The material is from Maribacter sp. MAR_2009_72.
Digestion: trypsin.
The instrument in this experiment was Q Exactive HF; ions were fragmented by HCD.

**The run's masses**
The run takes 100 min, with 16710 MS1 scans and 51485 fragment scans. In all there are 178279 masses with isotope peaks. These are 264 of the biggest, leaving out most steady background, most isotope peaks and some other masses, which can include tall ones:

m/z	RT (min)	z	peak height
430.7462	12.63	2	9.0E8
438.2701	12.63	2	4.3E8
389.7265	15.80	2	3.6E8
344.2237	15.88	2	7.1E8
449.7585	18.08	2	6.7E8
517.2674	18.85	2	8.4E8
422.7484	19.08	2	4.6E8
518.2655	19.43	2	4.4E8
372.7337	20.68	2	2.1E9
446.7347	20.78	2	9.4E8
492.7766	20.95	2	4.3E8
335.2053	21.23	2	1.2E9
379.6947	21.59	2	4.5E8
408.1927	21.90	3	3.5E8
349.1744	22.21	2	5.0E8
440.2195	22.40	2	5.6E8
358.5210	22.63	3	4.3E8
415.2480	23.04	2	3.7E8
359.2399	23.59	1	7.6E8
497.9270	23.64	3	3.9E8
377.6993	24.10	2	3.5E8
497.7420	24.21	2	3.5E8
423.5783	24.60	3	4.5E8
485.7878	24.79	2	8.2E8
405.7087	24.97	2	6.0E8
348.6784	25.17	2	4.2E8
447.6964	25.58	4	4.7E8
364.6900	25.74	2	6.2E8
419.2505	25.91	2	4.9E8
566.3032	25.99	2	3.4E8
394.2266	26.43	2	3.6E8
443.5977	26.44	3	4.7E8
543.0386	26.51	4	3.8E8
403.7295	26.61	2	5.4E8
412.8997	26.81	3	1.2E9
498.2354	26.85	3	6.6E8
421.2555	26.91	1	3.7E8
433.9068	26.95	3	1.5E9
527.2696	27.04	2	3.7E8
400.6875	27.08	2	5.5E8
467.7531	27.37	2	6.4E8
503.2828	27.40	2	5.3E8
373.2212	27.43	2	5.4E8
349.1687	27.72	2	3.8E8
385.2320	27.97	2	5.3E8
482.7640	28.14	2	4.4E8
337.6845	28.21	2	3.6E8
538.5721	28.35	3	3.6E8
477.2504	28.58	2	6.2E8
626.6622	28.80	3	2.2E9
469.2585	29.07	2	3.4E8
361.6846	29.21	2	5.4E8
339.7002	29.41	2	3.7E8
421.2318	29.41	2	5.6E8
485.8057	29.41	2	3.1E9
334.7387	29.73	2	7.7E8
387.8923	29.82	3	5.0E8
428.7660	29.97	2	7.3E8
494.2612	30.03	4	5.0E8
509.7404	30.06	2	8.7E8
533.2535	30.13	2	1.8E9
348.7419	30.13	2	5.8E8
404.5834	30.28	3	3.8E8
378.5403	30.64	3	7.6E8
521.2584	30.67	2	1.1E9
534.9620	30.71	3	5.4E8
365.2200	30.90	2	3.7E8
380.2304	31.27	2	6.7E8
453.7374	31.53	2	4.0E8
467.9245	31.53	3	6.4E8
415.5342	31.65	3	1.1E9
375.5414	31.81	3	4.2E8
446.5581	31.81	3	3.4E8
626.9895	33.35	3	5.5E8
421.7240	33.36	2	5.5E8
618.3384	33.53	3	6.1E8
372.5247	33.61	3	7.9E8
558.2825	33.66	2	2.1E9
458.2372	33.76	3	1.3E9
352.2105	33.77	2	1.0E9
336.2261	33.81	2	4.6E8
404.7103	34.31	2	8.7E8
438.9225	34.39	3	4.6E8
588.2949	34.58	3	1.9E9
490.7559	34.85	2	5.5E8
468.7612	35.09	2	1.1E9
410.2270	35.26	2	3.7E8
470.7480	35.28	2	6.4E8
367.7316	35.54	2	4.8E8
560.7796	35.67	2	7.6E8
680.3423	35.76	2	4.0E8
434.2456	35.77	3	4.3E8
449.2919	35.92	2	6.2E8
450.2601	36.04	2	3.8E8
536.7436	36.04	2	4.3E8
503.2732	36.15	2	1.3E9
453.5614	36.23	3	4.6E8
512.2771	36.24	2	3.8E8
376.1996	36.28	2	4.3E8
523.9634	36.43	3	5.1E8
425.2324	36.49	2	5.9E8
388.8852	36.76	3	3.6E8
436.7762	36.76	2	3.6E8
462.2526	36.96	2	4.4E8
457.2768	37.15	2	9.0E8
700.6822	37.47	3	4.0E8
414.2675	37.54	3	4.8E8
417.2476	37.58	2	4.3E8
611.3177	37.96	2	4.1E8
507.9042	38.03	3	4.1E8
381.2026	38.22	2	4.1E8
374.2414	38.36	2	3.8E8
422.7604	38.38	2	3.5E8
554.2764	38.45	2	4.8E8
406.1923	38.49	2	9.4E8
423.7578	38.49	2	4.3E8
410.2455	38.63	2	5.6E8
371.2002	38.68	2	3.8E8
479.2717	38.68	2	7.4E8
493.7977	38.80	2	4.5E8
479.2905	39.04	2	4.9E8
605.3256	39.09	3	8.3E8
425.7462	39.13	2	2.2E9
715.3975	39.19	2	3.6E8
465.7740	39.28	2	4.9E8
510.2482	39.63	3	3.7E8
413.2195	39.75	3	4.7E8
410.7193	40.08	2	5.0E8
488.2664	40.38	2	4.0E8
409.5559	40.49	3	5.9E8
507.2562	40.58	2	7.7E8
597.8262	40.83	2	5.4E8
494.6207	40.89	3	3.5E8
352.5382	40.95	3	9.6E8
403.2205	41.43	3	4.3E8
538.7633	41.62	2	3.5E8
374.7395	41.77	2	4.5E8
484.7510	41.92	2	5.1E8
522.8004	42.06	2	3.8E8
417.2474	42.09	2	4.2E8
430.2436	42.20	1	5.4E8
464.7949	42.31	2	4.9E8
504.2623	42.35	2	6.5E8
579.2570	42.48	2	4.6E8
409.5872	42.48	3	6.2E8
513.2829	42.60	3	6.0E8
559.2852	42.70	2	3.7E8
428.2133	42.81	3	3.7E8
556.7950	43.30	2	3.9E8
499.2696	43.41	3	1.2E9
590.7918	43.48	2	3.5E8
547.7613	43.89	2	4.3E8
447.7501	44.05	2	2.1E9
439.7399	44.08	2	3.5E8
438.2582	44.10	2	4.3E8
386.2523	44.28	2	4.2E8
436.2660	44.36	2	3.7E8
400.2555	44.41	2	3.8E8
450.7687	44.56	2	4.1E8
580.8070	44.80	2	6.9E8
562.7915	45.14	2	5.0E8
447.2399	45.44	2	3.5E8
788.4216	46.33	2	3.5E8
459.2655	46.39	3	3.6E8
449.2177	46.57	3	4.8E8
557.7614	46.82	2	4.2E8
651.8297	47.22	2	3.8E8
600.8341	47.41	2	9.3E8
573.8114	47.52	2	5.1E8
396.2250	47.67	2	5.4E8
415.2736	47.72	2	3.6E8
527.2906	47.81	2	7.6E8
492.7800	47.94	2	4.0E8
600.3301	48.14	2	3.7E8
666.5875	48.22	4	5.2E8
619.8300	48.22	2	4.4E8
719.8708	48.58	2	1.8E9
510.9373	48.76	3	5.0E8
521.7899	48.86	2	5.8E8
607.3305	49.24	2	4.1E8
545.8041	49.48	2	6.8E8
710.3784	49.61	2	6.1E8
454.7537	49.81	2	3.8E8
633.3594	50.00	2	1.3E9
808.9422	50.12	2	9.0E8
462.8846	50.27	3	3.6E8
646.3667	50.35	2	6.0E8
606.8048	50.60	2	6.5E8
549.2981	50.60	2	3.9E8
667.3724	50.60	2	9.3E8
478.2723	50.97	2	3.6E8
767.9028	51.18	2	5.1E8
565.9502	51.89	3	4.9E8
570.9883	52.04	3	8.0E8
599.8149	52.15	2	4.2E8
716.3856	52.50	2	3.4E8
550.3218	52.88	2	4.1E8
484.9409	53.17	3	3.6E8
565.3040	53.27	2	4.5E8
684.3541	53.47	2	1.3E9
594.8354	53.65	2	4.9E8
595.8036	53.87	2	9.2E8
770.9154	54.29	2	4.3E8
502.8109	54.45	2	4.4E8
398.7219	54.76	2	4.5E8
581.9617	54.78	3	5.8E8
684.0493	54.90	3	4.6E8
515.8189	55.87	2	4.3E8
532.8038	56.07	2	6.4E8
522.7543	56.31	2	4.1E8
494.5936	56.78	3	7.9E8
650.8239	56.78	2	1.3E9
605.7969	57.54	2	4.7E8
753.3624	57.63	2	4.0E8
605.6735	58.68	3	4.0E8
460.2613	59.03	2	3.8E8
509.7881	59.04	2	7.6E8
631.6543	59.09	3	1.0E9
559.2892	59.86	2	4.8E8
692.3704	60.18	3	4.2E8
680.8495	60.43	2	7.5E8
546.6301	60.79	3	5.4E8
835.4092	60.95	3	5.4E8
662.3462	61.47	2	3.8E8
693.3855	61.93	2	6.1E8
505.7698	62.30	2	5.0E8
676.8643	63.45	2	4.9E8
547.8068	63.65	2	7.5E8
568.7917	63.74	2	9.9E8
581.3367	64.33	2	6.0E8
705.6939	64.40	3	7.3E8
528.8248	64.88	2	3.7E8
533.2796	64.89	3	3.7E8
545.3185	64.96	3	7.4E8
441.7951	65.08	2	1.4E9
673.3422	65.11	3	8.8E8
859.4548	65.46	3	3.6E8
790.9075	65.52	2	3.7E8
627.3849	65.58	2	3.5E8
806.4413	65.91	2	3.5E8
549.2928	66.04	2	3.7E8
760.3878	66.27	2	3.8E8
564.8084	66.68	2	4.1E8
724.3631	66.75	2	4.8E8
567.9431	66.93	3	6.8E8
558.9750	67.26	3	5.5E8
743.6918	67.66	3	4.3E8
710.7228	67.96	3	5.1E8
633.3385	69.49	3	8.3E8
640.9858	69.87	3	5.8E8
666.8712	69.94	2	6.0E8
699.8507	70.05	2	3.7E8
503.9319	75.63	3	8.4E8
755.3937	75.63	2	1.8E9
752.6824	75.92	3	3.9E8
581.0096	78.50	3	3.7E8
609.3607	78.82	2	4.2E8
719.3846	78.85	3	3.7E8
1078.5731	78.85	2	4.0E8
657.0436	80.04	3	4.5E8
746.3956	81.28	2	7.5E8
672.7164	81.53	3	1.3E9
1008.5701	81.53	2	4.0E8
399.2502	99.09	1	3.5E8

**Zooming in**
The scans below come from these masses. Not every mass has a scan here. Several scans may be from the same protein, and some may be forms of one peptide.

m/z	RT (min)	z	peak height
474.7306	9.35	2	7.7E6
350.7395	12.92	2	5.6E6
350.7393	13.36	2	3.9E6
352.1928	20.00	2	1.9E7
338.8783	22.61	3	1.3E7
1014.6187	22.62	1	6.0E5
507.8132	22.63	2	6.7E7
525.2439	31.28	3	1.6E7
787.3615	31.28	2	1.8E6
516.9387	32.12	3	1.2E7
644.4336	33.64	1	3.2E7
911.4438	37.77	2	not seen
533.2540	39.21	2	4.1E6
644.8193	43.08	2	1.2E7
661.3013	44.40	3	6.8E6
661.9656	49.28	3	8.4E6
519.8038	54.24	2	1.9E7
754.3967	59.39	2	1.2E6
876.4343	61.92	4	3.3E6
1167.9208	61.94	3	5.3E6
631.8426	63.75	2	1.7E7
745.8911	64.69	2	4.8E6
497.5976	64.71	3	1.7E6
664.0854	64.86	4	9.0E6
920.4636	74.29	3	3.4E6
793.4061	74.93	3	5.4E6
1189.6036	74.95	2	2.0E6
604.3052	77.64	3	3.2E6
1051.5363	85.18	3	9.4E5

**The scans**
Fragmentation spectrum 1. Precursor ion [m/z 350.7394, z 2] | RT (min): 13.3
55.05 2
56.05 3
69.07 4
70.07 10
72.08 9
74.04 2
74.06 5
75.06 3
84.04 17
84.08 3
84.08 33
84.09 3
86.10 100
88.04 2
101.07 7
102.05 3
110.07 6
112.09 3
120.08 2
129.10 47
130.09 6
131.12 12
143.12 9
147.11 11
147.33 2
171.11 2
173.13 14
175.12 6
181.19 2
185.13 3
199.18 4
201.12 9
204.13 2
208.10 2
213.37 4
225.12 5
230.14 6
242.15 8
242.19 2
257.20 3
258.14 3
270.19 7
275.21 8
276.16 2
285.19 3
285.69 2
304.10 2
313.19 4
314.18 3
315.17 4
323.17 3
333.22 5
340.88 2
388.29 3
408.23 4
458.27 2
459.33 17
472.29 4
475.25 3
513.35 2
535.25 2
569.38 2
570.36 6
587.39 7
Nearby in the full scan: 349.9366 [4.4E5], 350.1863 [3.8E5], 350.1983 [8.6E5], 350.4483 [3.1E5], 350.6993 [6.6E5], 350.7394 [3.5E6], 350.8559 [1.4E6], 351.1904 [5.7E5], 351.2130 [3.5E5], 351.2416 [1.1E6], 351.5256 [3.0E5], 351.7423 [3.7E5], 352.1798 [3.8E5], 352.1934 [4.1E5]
What it could be: {"GLAALKK": 0.85, "LGAALKK": 0.10}
Ion assignments under the best match: y1 (147.11), y2 (275.21), y3 (388.29), y4 (459.33), b2 (171.11), b3 (242.15), b4 (313.19), y1-H2O (129.10), y1-NH3 (130.09), y2-H2O (257.20), a2 (143.12), a4 (285.19), Imm-K-NH3 (84.08), Imm-L/I (86.10)

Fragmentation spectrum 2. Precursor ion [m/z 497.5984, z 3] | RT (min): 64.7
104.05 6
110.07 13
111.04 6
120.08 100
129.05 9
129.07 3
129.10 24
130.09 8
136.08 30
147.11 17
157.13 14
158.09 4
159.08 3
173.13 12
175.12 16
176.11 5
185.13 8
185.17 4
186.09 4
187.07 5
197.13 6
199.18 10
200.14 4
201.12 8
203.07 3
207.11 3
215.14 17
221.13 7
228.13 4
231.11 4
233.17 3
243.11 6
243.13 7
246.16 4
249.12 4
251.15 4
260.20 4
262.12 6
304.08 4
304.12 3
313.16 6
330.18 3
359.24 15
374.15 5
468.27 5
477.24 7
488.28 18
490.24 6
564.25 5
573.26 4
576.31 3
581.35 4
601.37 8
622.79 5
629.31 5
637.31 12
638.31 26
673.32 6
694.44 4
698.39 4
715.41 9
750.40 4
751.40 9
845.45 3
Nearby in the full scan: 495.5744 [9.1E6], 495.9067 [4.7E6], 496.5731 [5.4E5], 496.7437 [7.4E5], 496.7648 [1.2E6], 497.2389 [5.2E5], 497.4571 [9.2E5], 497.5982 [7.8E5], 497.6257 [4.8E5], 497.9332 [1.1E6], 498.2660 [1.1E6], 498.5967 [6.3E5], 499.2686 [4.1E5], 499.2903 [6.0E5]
What it could be: {"NQMVGVFNLELAR": 0.99}
Ion assignments: y1 (175.12), y2 (246.16), y3 (359.24), y4 (488.28), y5 (601.37), y6 (715.41), b2 (243.11), b3 (374.15), b6 (629.31), y1-NH3 (158.09), y6-NH3 (698.39), y7-NH3 (845.45), Imm-M (104.05), Imm-F (120.08)

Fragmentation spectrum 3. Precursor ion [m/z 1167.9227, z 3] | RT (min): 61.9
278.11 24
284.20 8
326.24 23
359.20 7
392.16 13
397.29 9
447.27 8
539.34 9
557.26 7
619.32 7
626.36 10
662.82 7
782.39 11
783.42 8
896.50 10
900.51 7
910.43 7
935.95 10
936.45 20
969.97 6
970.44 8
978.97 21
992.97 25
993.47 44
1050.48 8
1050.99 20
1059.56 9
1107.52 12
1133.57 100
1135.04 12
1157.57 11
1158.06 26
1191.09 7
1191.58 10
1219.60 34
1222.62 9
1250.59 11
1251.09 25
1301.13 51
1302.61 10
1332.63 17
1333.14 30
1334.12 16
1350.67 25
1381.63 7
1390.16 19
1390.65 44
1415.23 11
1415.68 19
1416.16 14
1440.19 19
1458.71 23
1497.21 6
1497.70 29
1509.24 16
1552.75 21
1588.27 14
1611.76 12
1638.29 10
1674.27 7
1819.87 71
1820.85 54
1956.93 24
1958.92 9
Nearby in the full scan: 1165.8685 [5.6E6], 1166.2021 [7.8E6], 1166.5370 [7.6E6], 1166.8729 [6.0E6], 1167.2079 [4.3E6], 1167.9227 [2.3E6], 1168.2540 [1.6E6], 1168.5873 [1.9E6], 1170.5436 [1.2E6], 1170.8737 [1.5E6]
What it could be: {"ILVASTSEVYGDPLVHPQNEEYYGNVSPIGPR at M+1": 0.99}
Ion assignments: y5 (539.34), y6 (626.36), y9 (896.50), y10 (1059.56), y11 (1222.62), y16 (1819.87), y16++ (910.43), y17 (1956.93), y17++ (978.97), y20++ (1133.57), y21++ (1191.09), y22++ (1219.60), y23++ (1301.13), y24++ (1350.67), y26++ (1458.71), y27++ (1509.24), y28++ (1552.75), y29++ (1588.27), b3 (326.24), b4 (397.29), b9 (900.51), y17-H2O++ (969.97), y17-NH3++ (970.44), b8-H2O (783.42), internal LVA (284.20), internal PLVH (447.27)

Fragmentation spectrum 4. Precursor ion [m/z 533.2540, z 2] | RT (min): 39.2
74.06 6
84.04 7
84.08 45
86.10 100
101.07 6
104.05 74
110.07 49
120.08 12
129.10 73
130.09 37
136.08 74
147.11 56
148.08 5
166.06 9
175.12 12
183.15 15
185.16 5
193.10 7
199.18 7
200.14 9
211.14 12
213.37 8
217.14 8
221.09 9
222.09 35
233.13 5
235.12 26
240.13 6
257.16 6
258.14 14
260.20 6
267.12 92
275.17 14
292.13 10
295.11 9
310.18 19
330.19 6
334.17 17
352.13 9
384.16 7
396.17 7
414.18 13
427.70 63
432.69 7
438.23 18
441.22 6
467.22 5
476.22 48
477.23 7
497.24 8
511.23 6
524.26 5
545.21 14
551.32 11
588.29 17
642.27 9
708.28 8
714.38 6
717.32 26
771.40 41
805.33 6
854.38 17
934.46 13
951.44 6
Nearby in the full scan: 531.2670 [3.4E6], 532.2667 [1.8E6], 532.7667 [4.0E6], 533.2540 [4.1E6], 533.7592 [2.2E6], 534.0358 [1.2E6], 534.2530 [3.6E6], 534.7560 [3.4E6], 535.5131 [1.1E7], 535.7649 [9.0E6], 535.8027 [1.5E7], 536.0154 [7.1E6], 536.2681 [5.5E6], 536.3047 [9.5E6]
What it could be: {"MYGYLYQK": 0.90}
Ion assignments: y1 (147.11), y2 (275.17), y3 (438.23), y4 (551.32), y5 (714.38), y6 (771.40), y7 (934.46), b2 (295.11), b3 (352.13), y1-H2O (129.10), y1-NH3 (130.09), y2-H2O (257.16), y2-NH3 (258.14), a2 (267.12), internal YG-CO (193.10), internal YG (221.09), internal YQ (292.13), internal GYL (334.17), internal YGY (384.16), internal YGYL (497.24), Imm-Q-NH3 (84.04), Imm-K-NH3 (84.08), Imm-L/I (86.10), Imm-Q (101.07), Imm-M (104.05), Imm-Y (136.08)

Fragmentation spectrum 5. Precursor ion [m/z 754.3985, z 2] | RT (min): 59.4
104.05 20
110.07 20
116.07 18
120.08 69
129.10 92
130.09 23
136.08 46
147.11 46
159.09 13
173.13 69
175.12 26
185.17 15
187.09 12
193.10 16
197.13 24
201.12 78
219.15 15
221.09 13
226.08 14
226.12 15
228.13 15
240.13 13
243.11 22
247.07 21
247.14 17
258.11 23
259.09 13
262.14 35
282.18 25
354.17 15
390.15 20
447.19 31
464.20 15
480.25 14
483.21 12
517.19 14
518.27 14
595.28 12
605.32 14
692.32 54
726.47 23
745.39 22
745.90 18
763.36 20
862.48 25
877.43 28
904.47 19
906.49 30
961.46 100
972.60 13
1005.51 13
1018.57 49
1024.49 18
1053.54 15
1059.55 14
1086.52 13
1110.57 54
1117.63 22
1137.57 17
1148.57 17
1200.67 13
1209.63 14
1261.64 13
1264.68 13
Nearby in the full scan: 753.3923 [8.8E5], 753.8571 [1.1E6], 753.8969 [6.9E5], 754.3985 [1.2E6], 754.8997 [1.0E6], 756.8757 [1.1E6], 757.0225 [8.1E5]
What it could be: {"NQM[+15.9949]VGVFNLELAR at M+1": 0.90}
Ion assignments: y1 (175.12), y7 (862.48), y9 (1018.57), y10 (1117.63), y11 (1264.68), b2 (243.11), b3 (390.15), b11 (1261.64), y11-CH4SO (1200.67), b2-NH3 (226.08), p-NH3++ (745.39), Imm-M (104.05), Imm-F (120.08)

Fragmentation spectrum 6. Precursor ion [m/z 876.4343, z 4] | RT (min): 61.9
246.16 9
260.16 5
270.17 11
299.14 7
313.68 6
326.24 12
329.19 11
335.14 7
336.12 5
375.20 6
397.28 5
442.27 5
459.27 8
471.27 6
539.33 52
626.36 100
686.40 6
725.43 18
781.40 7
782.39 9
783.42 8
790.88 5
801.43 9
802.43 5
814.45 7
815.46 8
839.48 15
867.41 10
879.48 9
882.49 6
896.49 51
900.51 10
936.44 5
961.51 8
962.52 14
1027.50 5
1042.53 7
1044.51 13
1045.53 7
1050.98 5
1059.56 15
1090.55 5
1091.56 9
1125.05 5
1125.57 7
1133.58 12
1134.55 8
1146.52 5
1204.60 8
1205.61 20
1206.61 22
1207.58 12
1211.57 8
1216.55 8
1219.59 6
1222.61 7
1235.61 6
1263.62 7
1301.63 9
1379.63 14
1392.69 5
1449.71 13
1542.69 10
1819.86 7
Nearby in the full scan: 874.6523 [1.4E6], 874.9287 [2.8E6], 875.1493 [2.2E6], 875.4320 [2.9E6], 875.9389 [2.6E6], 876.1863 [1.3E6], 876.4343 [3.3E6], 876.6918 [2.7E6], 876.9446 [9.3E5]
What it could be: {"ILVASTSEVYGDPLVHPQNEEYYGNVSPIGPR at M+2": 0.85, "ILVASTSEVYGDPLVHPQN[+0.9840]EEYYGNVSPIGPR at M+1": 0.10}
Ion assignments under the best match: y3 (329.19), y4 (442.27), y5 (539.33), y5++ (270.17), y6 (626.36), y6++ (313.68), y7 (725.43), y8 (839.48), y9 (896.49), y10 (1059.56), y11 (1222.61), y16 (1819.86), y20++ (1133.58), y22++ (1219.59), b3 (326.24), b4 (397.28), b8 (801.43), b9 (900.51), b12 (1235.61), y9-NH3 (879.48), y10-NH3 (1042.53), y11-H2O (1204.60), y11-NH3 (1205.61), y20-NH3++ (1125.05), b8-H2O (783.42), b9-H2O (882.49), internal YGN (335.14), internal YGD (336.12), y11-NH3 iso1 (1206.61)

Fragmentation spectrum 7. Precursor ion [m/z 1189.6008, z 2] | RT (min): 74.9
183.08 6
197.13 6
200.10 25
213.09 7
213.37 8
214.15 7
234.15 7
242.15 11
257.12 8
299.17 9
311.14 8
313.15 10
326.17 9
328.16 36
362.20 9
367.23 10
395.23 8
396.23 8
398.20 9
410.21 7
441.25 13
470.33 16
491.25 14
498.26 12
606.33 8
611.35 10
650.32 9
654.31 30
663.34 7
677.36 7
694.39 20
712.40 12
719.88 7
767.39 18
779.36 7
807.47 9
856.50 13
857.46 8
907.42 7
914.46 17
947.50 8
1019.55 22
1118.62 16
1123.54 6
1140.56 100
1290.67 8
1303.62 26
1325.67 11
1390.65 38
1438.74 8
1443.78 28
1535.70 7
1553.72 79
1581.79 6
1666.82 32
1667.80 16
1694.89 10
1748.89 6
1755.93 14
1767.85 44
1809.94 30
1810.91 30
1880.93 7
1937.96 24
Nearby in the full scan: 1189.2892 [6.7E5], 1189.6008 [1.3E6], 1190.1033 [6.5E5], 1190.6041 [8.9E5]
What it could be: {"AQQLGLTIYSYPEFLYEQSK": 0.99}
Ion assignments: y2 (234.15), y3 (362.20), y4 (491.25), y5 (654.31), y6 (767.39), y7 (914.46), y9 (1140.56), y10 (1303.62), y11 (1390.65), y12 (1553.72), y14 (1767.85), y15 (1880.93), y16 (1937.96), b2 (200.10), b3 (328.16), b4 (441.25), b5 (498.26), b6 (611.35), b7 (712.40), y12-H2O (1535.70), b2-NH3 (183.08), b3-NH3 (311.14), b7-H2O (694.39), b8-H2O (807.47), internal QL-CO (214.15), internal QL (242.15), internal QQ (257.12), internal QLG (299.17), internal PEFLY (650.32), internal PEFLYE (779.36)

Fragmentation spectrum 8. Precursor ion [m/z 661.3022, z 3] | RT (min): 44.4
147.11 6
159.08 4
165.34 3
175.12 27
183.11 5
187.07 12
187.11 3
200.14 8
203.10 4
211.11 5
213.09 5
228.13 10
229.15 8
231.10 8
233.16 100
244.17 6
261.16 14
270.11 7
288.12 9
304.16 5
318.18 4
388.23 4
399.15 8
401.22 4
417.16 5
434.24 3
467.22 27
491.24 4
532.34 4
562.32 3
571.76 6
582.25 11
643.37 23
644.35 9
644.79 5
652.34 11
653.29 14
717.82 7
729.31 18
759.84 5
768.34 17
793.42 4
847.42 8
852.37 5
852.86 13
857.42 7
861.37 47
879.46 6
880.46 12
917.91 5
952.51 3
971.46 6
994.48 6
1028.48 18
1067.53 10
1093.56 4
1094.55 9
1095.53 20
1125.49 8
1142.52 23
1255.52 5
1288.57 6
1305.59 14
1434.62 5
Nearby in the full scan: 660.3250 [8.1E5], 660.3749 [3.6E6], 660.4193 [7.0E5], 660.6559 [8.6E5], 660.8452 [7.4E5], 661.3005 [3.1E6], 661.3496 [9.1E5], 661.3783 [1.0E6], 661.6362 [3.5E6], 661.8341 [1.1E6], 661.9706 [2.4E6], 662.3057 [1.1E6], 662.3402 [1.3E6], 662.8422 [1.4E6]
What it could be: {"FIGETEYNGNKFDYER": 0.99}
Ion assignments: y1 (175.12), y2 (304.16), y3 (467.22), y4 (582.25), y6 (857.42), y7 (971.46), y8 (1028.48), y9 (1142.52), y9++ (571.76), y10 (1305.59), y10++ (653.29), y11 (1434.62), y11++ (717.82), y12++ (768.34), y14++ (861.37), y15++ (917.91), b2 (261.16), b3 (318.18), b10 (1125.49), y10-NH3 (1288.57), y10-NH3++ (644.79), y14-H2O++ (852.37), y14-NH3++ (852.86), a2 (233.16), internal GE-CO (159.08), internal GE (187.07), internal ET-CO (203.10), internal ET-H2O (213.09), internal ET (231.10), internal GET-H2O (270.11), internal GET (288.12), internal GETE (417.16)

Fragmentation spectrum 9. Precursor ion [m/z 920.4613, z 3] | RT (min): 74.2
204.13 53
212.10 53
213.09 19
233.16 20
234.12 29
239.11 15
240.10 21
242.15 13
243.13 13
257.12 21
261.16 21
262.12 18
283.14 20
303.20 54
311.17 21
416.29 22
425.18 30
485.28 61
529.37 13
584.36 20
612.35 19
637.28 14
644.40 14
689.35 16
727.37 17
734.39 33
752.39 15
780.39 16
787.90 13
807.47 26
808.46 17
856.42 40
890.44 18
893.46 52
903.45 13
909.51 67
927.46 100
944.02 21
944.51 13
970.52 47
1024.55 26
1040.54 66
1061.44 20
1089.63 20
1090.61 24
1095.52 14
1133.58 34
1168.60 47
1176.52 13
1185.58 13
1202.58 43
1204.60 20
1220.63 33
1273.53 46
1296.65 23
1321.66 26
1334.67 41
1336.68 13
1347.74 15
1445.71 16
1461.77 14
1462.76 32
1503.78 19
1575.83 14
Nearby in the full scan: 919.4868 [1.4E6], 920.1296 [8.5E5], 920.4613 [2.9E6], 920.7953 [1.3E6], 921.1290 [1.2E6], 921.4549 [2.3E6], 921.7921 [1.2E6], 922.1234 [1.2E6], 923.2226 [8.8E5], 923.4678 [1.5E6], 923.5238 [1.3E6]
What it could be: {"FITHLDEALQQQNSYYYDLIVGK at M+1": 0.90}
Ion assignments: y2 (204.13), y3 (303.20), y4 (416.29), y5 (529.37), y6 (644.40), y7 (807.47), y8 (970.52), y9 (1133.58), y10 (1220.63), y11 (1334.67), b2 (261.16), b5 (612.35), b6 (727.37), b7 (856.42), b8 (927.46), b9 (1040.54), b10 (1168.60), b11 (1296.65), y12-NH3 (1445.71), a2 (233.16), a5 (584.36), internal TH (239.11), internal LQ (242.15), internal QQ (257.12)

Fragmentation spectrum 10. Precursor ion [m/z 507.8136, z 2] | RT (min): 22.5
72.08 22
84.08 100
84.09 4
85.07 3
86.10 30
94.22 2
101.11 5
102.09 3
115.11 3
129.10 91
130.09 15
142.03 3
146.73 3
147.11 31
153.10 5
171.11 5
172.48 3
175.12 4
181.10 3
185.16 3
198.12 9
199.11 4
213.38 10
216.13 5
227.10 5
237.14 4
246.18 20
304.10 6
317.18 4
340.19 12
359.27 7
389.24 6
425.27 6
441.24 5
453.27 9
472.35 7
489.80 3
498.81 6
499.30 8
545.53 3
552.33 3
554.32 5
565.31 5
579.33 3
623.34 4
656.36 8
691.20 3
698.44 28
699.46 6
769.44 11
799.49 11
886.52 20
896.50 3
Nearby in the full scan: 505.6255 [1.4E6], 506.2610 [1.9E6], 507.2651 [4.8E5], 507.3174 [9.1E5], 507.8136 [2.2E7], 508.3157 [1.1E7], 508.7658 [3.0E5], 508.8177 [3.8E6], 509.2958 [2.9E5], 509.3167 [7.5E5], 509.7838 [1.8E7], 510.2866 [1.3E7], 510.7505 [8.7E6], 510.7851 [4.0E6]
What it could be: {"KSTPELIVK": 0.99}
Ion assignments: y1 (147.11), y2 (246.18), y3 (359.27), y4 (472.35), y6 (698.44), y7 (799.49), y8 (886.52), b2 (216.13), b3 (317.18), b6 (656.36), b7 (769.44), y1-H2O (129.10), y1-NH3 (130.09), b2-H2O (198.12), b2-NH3 (199.11), a1 (101.11), p-H2O++ (498.81), p-NH3++ (499.30), internal PE (227.10), internal PEL (340.19), internal TPEL (441.24), internal PELI (453.27), Imm-V (72.08), Imm-K-NH3 (84.08), Imm-L/I (86.10)

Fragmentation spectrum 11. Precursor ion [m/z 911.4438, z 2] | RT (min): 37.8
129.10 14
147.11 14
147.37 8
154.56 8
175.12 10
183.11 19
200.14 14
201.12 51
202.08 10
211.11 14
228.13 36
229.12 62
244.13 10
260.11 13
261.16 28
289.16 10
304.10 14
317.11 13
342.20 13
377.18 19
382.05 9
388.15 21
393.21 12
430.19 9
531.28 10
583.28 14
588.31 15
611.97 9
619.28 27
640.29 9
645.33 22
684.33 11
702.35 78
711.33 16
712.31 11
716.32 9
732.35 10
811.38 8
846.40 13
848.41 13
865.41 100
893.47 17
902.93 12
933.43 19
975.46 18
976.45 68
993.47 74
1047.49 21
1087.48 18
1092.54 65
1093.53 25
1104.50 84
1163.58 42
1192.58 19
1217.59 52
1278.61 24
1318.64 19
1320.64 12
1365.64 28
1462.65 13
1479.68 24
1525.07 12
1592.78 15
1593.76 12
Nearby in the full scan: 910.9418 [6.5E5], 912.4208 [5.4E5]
What it could be: {"EVLNSDAVQYGGGGNVNK at M+1": 0.99}
Ion assignments: y1 (147.11), y2 (261.16), y5 (531.28), y6 (588.31), y7 (645.33), y8 (702.35), y9 (865.41), y10 (993.47), y11 (1092.54), y12 (1163.58), y13 (1278.61), y14 (1365.64), y15 (1479.68), y16 (1592.78), b2 (229.12), b3 (342.20), y1-H2O (129.10), y2-NH3 (244.13), y10-NH3 (976.45), y15-NH3 (1462.65), b2-H2O (211.11), b6-H2O (640.29), b7-H2O (711.33), b7-NH3 (712.31), b8-NH3 (811.38), a2 (201.12), internal LN-CO (200.14), internal NS (202.08), internal LN (228.13), internal NSD (317.11), internal NSDA (388.15)

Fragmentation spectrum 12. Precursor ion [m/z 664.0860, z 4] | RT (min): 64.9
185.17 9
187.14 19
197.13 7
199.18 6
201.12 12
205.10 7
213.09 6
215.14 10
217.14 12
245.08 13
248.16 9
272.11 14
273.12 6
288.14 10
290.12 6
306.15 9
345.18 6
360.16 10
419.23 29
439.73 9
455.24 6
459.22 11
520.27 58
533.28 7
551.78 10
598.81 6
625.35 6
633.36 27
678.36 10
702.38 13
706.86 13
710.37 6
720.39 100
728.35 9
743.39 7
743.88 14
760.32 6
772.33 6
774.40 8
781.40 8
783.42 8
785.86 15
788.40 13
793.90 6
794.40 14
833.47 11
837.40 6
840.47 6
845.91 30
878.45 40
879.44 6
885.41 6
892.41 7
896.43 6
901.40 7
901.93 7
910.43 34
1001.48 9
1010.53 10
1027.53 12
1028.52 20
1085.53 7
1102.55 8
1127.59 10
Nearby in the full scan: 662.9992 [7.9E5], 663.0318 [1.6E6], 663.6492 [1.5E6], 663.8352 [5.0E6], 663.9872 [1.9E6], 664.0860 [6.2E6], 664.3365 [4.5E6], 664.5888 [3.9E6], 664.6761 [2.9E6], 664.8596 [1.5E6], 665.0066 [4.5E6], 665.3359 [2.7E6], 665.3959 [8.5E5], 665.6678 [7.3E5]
What it could be: {"TDKNFTVLHALDGYDEISLTGNTK at M+1": 0.99}
Ion assignments: y2 (248.16), y4 (419.23), y5 (520.27), y6 (633.36), y7 (720.39), y8 (833.47), b3 (345.18), b4 (459.22), b10 (1127.59), b12++ (678.36), b13++ (706.86), b14++ (788.40), b15++ (845.91), b16++ (910.43), y7-H2O (702.38), b15-NH3++ (837.40), b16-NH3++ (901.93), b18-H2O++ (1001.48), internal LT-CO (187.14), internal LT-H2O (197.13), internal TV (201.12), internal LT (215.14), internal DE (245.08), internal TGN (273.12)

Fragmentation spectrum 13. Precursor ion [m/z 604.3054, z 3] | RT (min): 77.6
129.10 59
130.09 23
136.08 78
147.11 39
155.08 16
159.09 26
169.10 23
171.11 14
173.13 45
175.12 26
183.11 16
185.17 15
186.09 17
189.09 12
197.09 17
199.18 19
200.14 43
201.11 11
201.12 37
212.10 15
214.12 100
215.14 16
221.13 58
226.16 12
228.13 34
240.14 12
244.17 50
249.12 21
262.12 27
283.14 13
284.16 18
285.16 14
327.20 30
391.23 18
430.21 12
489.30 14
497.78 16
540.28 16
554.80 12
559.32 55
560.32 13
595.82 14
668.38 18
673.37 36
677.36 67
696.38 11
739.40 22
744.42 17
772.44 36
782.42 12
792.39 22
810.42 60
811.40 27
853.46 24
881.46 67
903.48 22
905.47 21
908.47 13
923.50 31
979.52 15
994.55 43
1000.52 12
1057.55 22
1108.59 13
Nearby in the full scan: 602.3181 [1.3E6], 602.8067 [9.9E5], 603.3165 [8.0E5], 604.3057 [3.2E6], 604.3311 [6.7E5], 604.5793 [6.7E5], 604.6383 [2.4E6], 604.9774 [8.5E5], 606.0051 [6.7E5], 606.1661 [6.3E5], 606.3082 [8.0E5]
What it could be: {"TFFNMLGPMVNPAFPK": 0.99}
Ion assignments: y1 (147.11), y2 (244.17), y3 (391.23), y5 (559.32), y6 (673.37), y7 (772.44), y8 (903.48), y9 (1000.52), y10 (1057.55), b2 (249.12), y1-H2O (129.10), y1-NH3 (130.09), y2-H2O (226.16), a2 (221.13), internal NPA (283.14), internal NPAF (430.21)

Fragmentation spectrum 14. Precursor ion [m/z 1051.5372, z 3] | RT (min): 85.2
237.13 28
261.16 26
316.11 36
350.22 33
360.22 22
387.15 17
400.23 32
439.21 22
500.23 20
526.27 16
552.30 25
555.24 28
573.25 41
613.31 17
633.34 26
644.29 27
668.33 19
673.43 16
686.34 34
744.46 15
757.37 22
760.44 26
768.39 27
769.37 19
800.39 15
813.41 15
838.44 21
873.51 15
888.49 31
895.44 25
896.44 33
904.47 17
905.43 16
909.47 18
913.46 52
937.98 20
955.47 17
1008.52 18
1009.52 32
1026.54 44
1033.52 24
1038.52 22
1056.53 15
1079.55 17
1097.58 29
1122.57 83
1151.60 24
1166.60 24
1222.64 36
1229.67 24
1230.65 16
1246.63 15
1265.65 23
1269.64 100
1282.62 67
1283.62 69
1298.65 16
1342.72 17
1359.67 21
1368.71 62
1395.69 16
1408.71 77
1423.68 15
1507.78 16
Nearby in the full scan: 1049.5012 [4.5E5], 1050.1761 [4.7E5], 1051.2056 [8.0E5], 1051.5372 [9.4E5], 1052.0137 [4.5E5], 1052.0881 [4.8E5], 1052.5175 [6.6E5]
What it could be: {"TLENDINLIASVADEAIVFAPSVSEIYEK at M+2": 0.90}
Ion assignments: y4 (552.30), y6 (768.39), y9++ (526.27), y10 (1122.57), y11 (1269.64), y12 (1368.71), b5 (573.25), b6 (686.34), b7 (800.39), b8 (913.46), b9 (1026.54), b10 (1097.58), y9-H2O (1033.52), y26-NH3++ (1395.69), b5-H2O (555.24), b6-H2O (668.33), b8-NH3 (896.44), b9-H2O (1008.52), b9-NH3 (1009.52), b11-H2O (1166.60), internal ADE (316.11), internal ADEA (387.15), internal PSVSE (500.23)

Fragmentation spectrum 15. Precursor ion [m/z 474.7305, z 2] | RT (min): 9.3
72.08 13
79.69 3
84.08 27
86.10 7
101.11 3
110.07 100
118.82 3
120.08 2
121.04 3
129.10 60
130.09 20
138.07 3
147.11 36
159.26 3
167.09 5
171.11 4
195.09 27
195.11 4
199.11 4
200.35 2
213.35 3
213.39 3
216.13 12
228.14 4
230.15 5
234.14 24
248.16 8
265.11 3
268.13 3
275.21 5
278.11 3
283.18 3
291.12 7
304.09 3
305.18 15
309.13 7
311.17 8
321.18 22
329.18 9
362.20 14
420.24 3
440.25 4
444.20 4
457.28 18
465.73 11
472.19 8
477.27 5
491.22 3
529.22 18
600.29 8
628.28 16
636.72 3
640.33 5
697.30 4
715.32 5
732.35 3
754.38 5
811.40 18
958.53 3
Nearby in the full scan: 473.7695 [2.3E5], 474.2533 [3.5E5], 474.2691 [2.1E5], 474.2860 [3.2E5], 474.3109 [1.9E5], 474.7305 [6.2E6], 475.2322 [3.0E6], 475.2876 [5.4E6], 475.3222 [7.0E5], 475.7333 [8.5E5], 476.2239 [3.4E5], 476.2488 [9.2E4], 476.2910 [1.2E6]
What it could be: {"HGNYGVSSK": 0.99}
Ion assignments: y1 (147.11), y2 (234.14), y3 (321.18), y4 (420.24), y5 (477.27), y6 (640.33), y7 (754.38), y8 (811.40), b2 (195.09), b3 (309.13), b4 (472.19), b5 (529.22), b5++ (265.11), b6 (628.28), b7 (715.32), y1-H2O (129.10), y1-NH3 (130.09), y2-H2O (216.13), b3-H2O (291.12), b7-H2O (697.30), a2 (167.09), a4 (444.20), a6 (600.29), p-H2O++ (465.73), internal NY (278.11), Imm-V (72.08), Imm-K-NH3 (84.08), Imm-K (101.11), Imm-H (110.07)

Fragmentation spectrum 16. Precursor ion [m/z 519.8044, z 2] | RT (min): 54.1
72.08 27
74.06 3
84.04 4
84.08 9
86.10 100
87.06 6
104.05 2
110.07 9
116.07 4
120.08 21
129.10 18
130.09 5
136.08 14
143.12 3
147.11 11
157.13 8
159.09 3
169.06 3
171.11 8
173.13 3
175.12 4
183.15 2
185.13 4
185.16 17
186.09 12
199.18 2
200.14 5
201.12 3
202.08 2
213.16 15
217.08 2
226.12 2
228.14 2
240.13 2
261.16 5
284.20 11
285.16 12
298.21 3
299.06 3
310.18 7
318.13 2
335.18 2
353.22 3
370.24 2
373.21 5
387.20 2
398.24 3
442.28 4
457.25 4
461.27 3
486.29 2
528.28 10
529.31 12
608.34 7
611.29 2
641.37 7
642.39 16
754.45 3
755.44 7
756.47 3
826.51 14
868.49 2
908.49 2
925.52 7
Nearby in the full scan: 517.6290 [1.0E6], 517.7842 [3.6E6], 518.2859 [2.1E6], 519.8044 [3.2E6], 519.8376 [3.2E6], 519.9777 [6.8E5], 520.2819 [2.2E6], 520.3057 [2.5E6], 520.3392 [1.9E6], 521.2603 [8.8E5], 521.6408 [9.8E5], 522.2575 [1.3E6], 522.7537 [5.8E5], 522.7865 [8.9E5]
What it could be: {"IGNLIAFYK": 0.99}
Ion assignments: y1 (147.11), y2 (310.18), y3 (457.25), y4 (528.28), y5 (641.37), y6 (754.45), y7 (868.49), y8 (925.52), b2 (171.11), b3 (285.16), b4 (398.24), y1-H2O (129.10), y1-NH3 (130.09), y8-NH3 (908.49), a2 (143.12), a4 (370.24), internal IA-CO (157.13), internal IA (185.13), internal NL-CO (200.14), internal NL (228.14), internal LIA (298.21), Imm-K-NH3 (84.08), Imm-L/I (86.10), Imm-N (87.06), Imm-F (120.08), Imm-Y (136.08)

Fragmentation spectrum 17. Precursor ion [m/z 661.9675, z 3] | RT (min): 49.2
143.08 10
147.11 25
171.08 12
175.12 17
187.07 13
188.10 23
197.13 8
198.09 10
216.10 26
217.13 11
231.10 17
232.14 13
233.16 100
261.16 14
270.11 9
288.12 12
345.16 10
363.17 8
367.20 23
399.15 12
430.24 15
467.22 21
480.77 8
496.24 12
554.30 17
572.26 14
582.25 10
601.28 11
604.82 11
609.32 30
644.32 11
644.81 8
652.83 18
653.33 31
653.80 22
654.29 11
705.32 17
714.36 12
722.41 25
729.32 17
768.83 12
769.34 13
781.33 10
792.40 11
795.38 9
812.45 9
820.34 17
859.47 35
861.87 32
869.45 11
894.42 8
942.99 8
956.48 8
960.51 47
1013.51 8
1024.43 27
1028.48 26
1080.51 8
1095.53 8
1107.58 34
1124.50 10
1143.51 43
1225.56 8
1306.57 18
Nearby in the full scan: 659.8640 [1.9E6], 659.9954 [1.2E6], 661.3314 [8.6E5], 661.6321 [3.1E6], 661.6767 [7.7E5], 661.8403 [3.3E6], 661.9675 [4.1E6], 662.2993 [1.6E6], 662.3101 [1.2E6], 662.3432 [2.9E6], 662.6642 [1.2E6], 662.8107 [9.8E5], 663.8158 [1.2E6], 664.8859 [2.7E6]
What it could be: {"FIGETEYN[+0.9840]GNKFDYER at M+1": 0.90}
Ion assignments: y1 (175.12), y3 (467.22), y4 (582.25), y5 (729.32), y8 (1028.48), y9 (1143.51), y9++ (572.26), y10 (1306.57), y12++ (768.83), y14++ (861.87), b2 (261.16), a2 (233.16), internal GET-H2O (270.11), internal GET (288.12), y12++ iso1 (769.34)

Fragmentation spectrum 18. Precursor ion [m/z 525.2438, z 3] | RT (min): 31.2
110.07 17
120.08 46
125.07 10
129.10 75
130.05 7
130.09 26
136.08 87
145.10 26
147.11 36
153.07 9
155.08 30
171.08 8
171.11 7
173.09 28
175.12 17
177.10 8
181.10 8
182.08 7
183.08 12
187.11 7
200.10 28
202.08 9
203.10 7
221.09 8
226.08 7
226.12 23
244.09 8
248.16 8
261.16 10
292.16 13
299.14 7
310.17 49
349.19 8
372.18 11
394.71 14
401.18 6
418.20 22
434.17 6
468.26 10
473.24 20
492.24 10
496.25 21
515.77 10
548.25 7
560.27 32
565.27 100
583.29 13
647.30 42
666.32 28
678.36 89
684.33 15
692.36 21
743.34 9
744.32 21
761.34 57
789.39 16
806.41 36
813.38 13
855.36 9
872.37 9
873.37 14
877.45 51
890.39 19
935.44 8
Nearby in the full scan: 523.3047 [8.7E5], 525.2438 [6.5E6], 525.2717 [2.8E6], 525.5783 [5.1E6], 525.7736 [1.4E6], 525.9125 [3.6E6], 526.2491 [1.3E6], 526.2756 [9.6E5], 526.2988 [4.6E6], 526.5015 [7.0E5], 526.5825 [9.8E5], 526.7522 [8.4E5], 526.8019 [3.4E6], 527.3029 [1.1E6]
What it could be: {"KYGFSTENSSYYK": 0.99}
Ion assignments: y1 (147.11), y2 (310.17), y3 (473.24), y4 (560.27), y5 (647.30), y6 (761.34), y7 (890.39), b2 (292.16), b3 (349.19), b4 (496.25), b5 (583.29), b6 (684.33), b7 (813.38), y1-H2O (129.10), y1-NH3 (130.09), y6-H2O (743.34), y6-NH3 (744.32), y7-H2O (872.37), y7-NH3 (873.37), b5-H2O (565.27), b6-H2O (666.32), a4 (468.26), internal NS (202.08), internal YG (221.09), internal EN-H2O (226.08), internal EN (244.09), Imm-F (120.08), Imm-Y (136.08)

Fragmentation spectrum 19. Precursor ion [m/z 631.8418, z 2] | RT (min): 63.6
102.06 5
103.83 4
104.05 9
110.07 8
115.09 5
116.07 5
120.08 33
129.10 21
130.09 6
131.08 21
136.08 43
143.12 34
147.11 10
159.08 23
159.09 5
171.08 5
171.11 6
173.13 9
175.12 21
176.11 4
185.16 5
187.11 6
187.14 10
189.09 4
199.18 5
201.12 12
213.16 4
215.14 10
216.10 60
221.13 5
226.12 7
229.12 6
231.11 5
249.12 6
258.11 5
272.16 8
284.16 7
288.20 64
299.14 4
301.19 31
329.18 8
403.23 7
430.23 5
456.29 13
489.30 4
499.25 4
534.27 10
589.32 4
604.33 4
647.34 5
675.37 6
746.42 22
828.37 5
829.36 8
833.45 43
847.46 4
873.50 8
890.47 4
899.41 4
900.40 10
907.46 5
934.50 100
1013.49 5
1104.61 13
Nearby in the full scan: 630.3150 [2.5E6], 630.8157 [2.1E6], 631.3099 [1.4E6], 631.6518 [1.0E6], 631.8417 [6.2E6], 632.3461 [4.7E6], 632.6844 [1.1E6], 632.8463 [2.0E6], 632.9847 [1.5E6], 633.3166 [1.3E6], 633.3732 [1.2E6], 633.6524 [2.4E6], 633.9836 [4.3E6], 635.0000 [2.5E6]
What it could be: {"SAGITSLVMDLR": 0.99}
Ion assignments: y1 (175.12), y2 (288.20), y3 (403.23), y4 (534.27), y6 (746.42), y7 (833.45), y8 (934.50), y10 (1104.61), b2 (159.08), b3 (216.10), b4 (329.18), b5 (430.23), b6-H2O (499.25), a2 (131.08), a4 (301.19), internal GI-CO (143.12), internal TS-H2O (171.08), internal GI (171.11), internal SL-CO (173.13), internal LV-CO (185.16), internal IT-CO (187.14), internal TS (189.09), internal SL (201.12), internal LV (213.16), internal IT (215.14), internal DL (229.12), Imm-M (104.05)

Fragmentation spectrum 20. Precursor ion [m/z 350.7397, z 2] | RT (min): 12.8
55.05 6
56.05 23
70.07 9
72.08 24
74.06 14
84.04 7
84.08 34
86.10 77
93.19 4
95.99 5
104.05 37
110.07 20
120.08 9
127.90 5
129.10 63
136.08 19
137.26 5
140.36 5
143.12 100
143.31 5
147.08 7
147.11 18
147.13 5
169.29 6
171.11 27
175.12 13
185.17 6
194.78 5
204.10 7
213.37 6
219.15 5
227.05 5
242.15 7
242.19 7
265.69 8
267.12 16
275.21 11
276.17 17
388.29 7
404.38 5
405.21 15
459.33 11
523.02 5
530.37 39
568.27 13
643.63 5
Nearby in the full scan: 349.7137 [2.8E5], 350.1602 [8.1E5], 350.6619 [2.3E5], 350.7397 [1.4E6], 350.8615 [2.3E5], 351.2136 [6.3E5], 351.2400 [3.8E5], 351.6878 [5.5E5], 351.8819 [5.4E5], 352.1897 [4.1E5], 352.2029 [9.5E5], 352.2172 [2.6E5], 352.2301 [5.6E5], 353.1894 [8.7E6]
Same precursor as scan 1. Recurring here: scan 1's b2, b3, y1, y2, y3 and y4.
What it could be: {"GLAALKK": 0.98}
Ion assignments: y1 (147.11), y2 (275.21), y3 (388.29), y4 (459.33), y5 (530.37), y5++ (265.69), b2 (171.11), b3 (242.15), y1-H2O (129.10), a2 (143.12), internal LK (242.19), Imm-K-NH3 (84.08), Imm-L/I (86.10)

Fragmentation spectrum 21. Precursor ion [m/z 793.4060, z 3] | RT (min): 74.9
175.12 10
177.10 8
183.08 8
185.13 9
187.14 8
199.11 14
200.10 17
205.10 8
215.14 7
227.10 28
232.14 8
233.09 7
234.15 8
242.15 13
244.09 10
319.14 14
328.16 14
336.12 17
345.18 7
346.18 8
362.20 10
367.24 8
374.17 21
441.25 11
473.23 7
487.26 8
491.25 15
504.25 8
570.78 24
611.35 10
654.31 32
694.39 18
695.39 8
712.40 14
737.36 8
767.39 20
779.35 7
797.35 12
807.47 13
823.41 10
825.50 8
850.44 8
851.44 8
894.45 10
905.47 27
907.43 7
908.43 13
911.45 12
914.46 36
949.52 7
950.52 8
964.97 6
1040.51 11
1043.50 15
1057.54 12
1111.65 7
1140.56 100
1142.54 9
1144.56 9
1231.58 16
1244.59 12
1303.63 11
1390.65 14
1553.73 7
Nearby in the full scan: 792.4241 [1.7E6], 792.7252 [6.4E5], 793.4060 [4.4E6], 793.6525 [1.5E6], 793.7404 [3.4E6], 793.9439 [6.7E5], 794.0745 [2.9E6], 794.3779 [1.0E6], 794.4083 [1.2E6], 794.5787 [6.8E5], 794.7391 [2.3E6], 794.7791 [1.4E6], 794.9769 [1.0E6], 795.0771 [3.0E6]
Same neutral mass as scan 7, at another charge and at about the same time. Recurring here: that scan's y4, y5, y6, y7, y9, y10, y11 and y12.
What it could be: {"AQQLGLTIYSYPEFLYEQSK": 0.99}
Ion assignments: y2 (234.15), y3 (362.20), y4 (491.25), y5 (654.31), y6 (767.39), y7 (914.46), y8 (1043.50), y9 (1140.56), y9++ (570.78), y10 (1303.63), y11 (1390.65), y12 (1553.73), b2 (200.10), b3 (328.16), b4 (441.25), b6 (611.35), b7 (712.40), y3-NH3 (345.18), y4-H2O (473.23), b2-NH3 (183.08), b7-H2O (694.39), b8-H2O (807.47), internal LT-CO (187.14), internal PE-CO (199.11), internal LT (215.14), internal PE (227.10), internal QL (242.15), internal PEF (374.17), internal PEFL (487.26)

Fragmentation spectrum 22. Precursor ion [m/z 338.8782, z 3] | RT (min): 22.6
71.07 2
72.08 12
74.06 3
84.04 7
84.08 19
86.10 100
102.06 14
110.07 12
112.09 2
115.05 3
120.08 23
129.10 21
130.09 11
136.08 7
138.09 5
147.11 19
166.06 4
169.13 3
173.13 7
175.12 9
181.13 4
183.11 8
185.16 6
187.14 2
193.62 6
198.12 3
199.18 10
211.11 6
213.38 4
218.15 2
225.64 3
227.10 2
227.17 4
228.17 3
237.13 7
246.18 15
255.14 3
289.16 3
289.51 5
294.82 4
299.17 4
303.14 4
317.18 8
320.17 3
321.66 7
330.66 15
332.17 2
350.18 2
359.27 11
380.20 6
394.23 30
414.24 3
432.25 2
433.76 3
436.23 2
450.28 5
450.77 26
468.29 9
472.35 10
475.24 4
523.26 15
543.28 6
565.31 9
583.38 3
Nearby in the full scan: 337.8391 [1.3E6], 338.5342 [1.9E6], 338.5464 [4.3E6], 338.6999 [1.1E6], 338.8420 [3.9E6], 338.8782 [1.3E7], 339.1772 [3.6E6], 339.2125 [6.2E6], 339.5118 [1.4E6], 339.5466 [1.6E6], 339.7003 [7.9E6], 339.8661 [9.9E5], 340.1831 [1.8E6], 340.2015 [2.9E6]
The same neutral mass as scan 10, at another charge and at about the same time. Shared peaks include scan 10's b3, y1, y2, y3 and y4.
What it could be: {"KSTPELIVK": 0.99}
Ion assignments: y1 (147.11), y1++ (74.06), y2 (246.18), y3 (359.27), y4 (472.35), b3 (317.18), b4 (414.24), b5 (543.28), y1-H2O (129.10), y1-NH3 (130.09), y2-H2O (228.17), y5-H2O (583.38), b2-H2O (198.12), b3-H2O (299.17), b6-NH3++ (320.17), Imm-V (72.08), Imm-E-H2O (84.04), Imm-K-NH3 (84.08), Imm-L/I (86.10), Imm-E (102.06)

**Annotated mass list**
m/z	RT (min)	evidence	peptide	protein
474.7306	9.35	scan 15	HGNYGVSSK	trpD
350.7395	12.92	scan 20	GLAALKK	a variant or close relative of trpD
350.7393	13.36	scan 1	GLAALKK	a variant or close relative of trpD
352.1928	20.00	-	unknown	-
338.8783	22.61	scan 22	KSTPELIVK	-
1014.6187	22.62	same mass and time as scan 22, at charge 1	KSTPELIVK	-
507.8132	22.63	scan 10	KSTPELIVK	-
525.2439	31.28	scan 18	KYGFSTENSSYYK	-
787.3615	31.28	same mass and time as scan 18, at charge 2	KYGFSTENSSYYK	-
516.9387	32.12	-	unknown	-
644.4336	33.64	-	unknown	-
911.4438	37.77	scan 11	EVLNSDAVQYGGGGNVNK at M+1	-
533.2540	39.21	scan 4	MYGYLYQK	trpD
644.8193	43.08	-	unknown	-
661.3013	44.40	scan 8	FIGETEYNGNKFDYER	-
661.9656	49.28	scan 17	FIGETEYN[+0.9840]GNKFDYER at M+1	-
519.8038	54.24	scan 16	IGNLIAFYK	-
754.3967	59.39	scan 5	NQM[+15.9949]VGVFNLELAR at M+1	trpD
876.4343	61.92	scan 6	ILVASTSEVYGDPLVHPQNEEYYGNVSPIGPR at M+2	-
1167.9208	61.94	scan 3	ILVASTSEVYGDPLVHPQNEEYYGNVSPIGPR at M+1	-
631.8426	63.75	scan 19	SAGITSLVMDLR	-
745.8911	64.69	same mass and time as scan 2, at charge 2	NQMVGVFNLELAR	trpD
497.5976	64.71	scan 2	NQMVGVFNLELAR	trpD
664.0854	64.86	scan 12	TDKNFTVLHALDGYDEISLTGNTK at M+1	trpD
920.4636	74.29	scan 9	FITHLDEALQQQNSYYYDLIVGK at M+1	-
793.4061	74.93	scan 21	AQQLGLTIYSYPEFLYEQSK	-
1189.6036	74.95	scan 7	AQQLGLTIYSYPEFLYEQSK	-
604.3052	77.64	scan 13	TFFNMLGPMVNPAFPK	trpD
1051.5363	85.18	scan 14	TLENDINLIASVADEAIVFAPSVSEIYEK at M+2	-

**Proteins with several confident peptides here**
- Scans 1, 2, 4, 5, 12, 13, 15 and 20: 6 peptides of Anthranilate phosphoribosyltransferase (trpD, A0A1H4J8H4, Maribacter dokdonensis) or of its close relatives.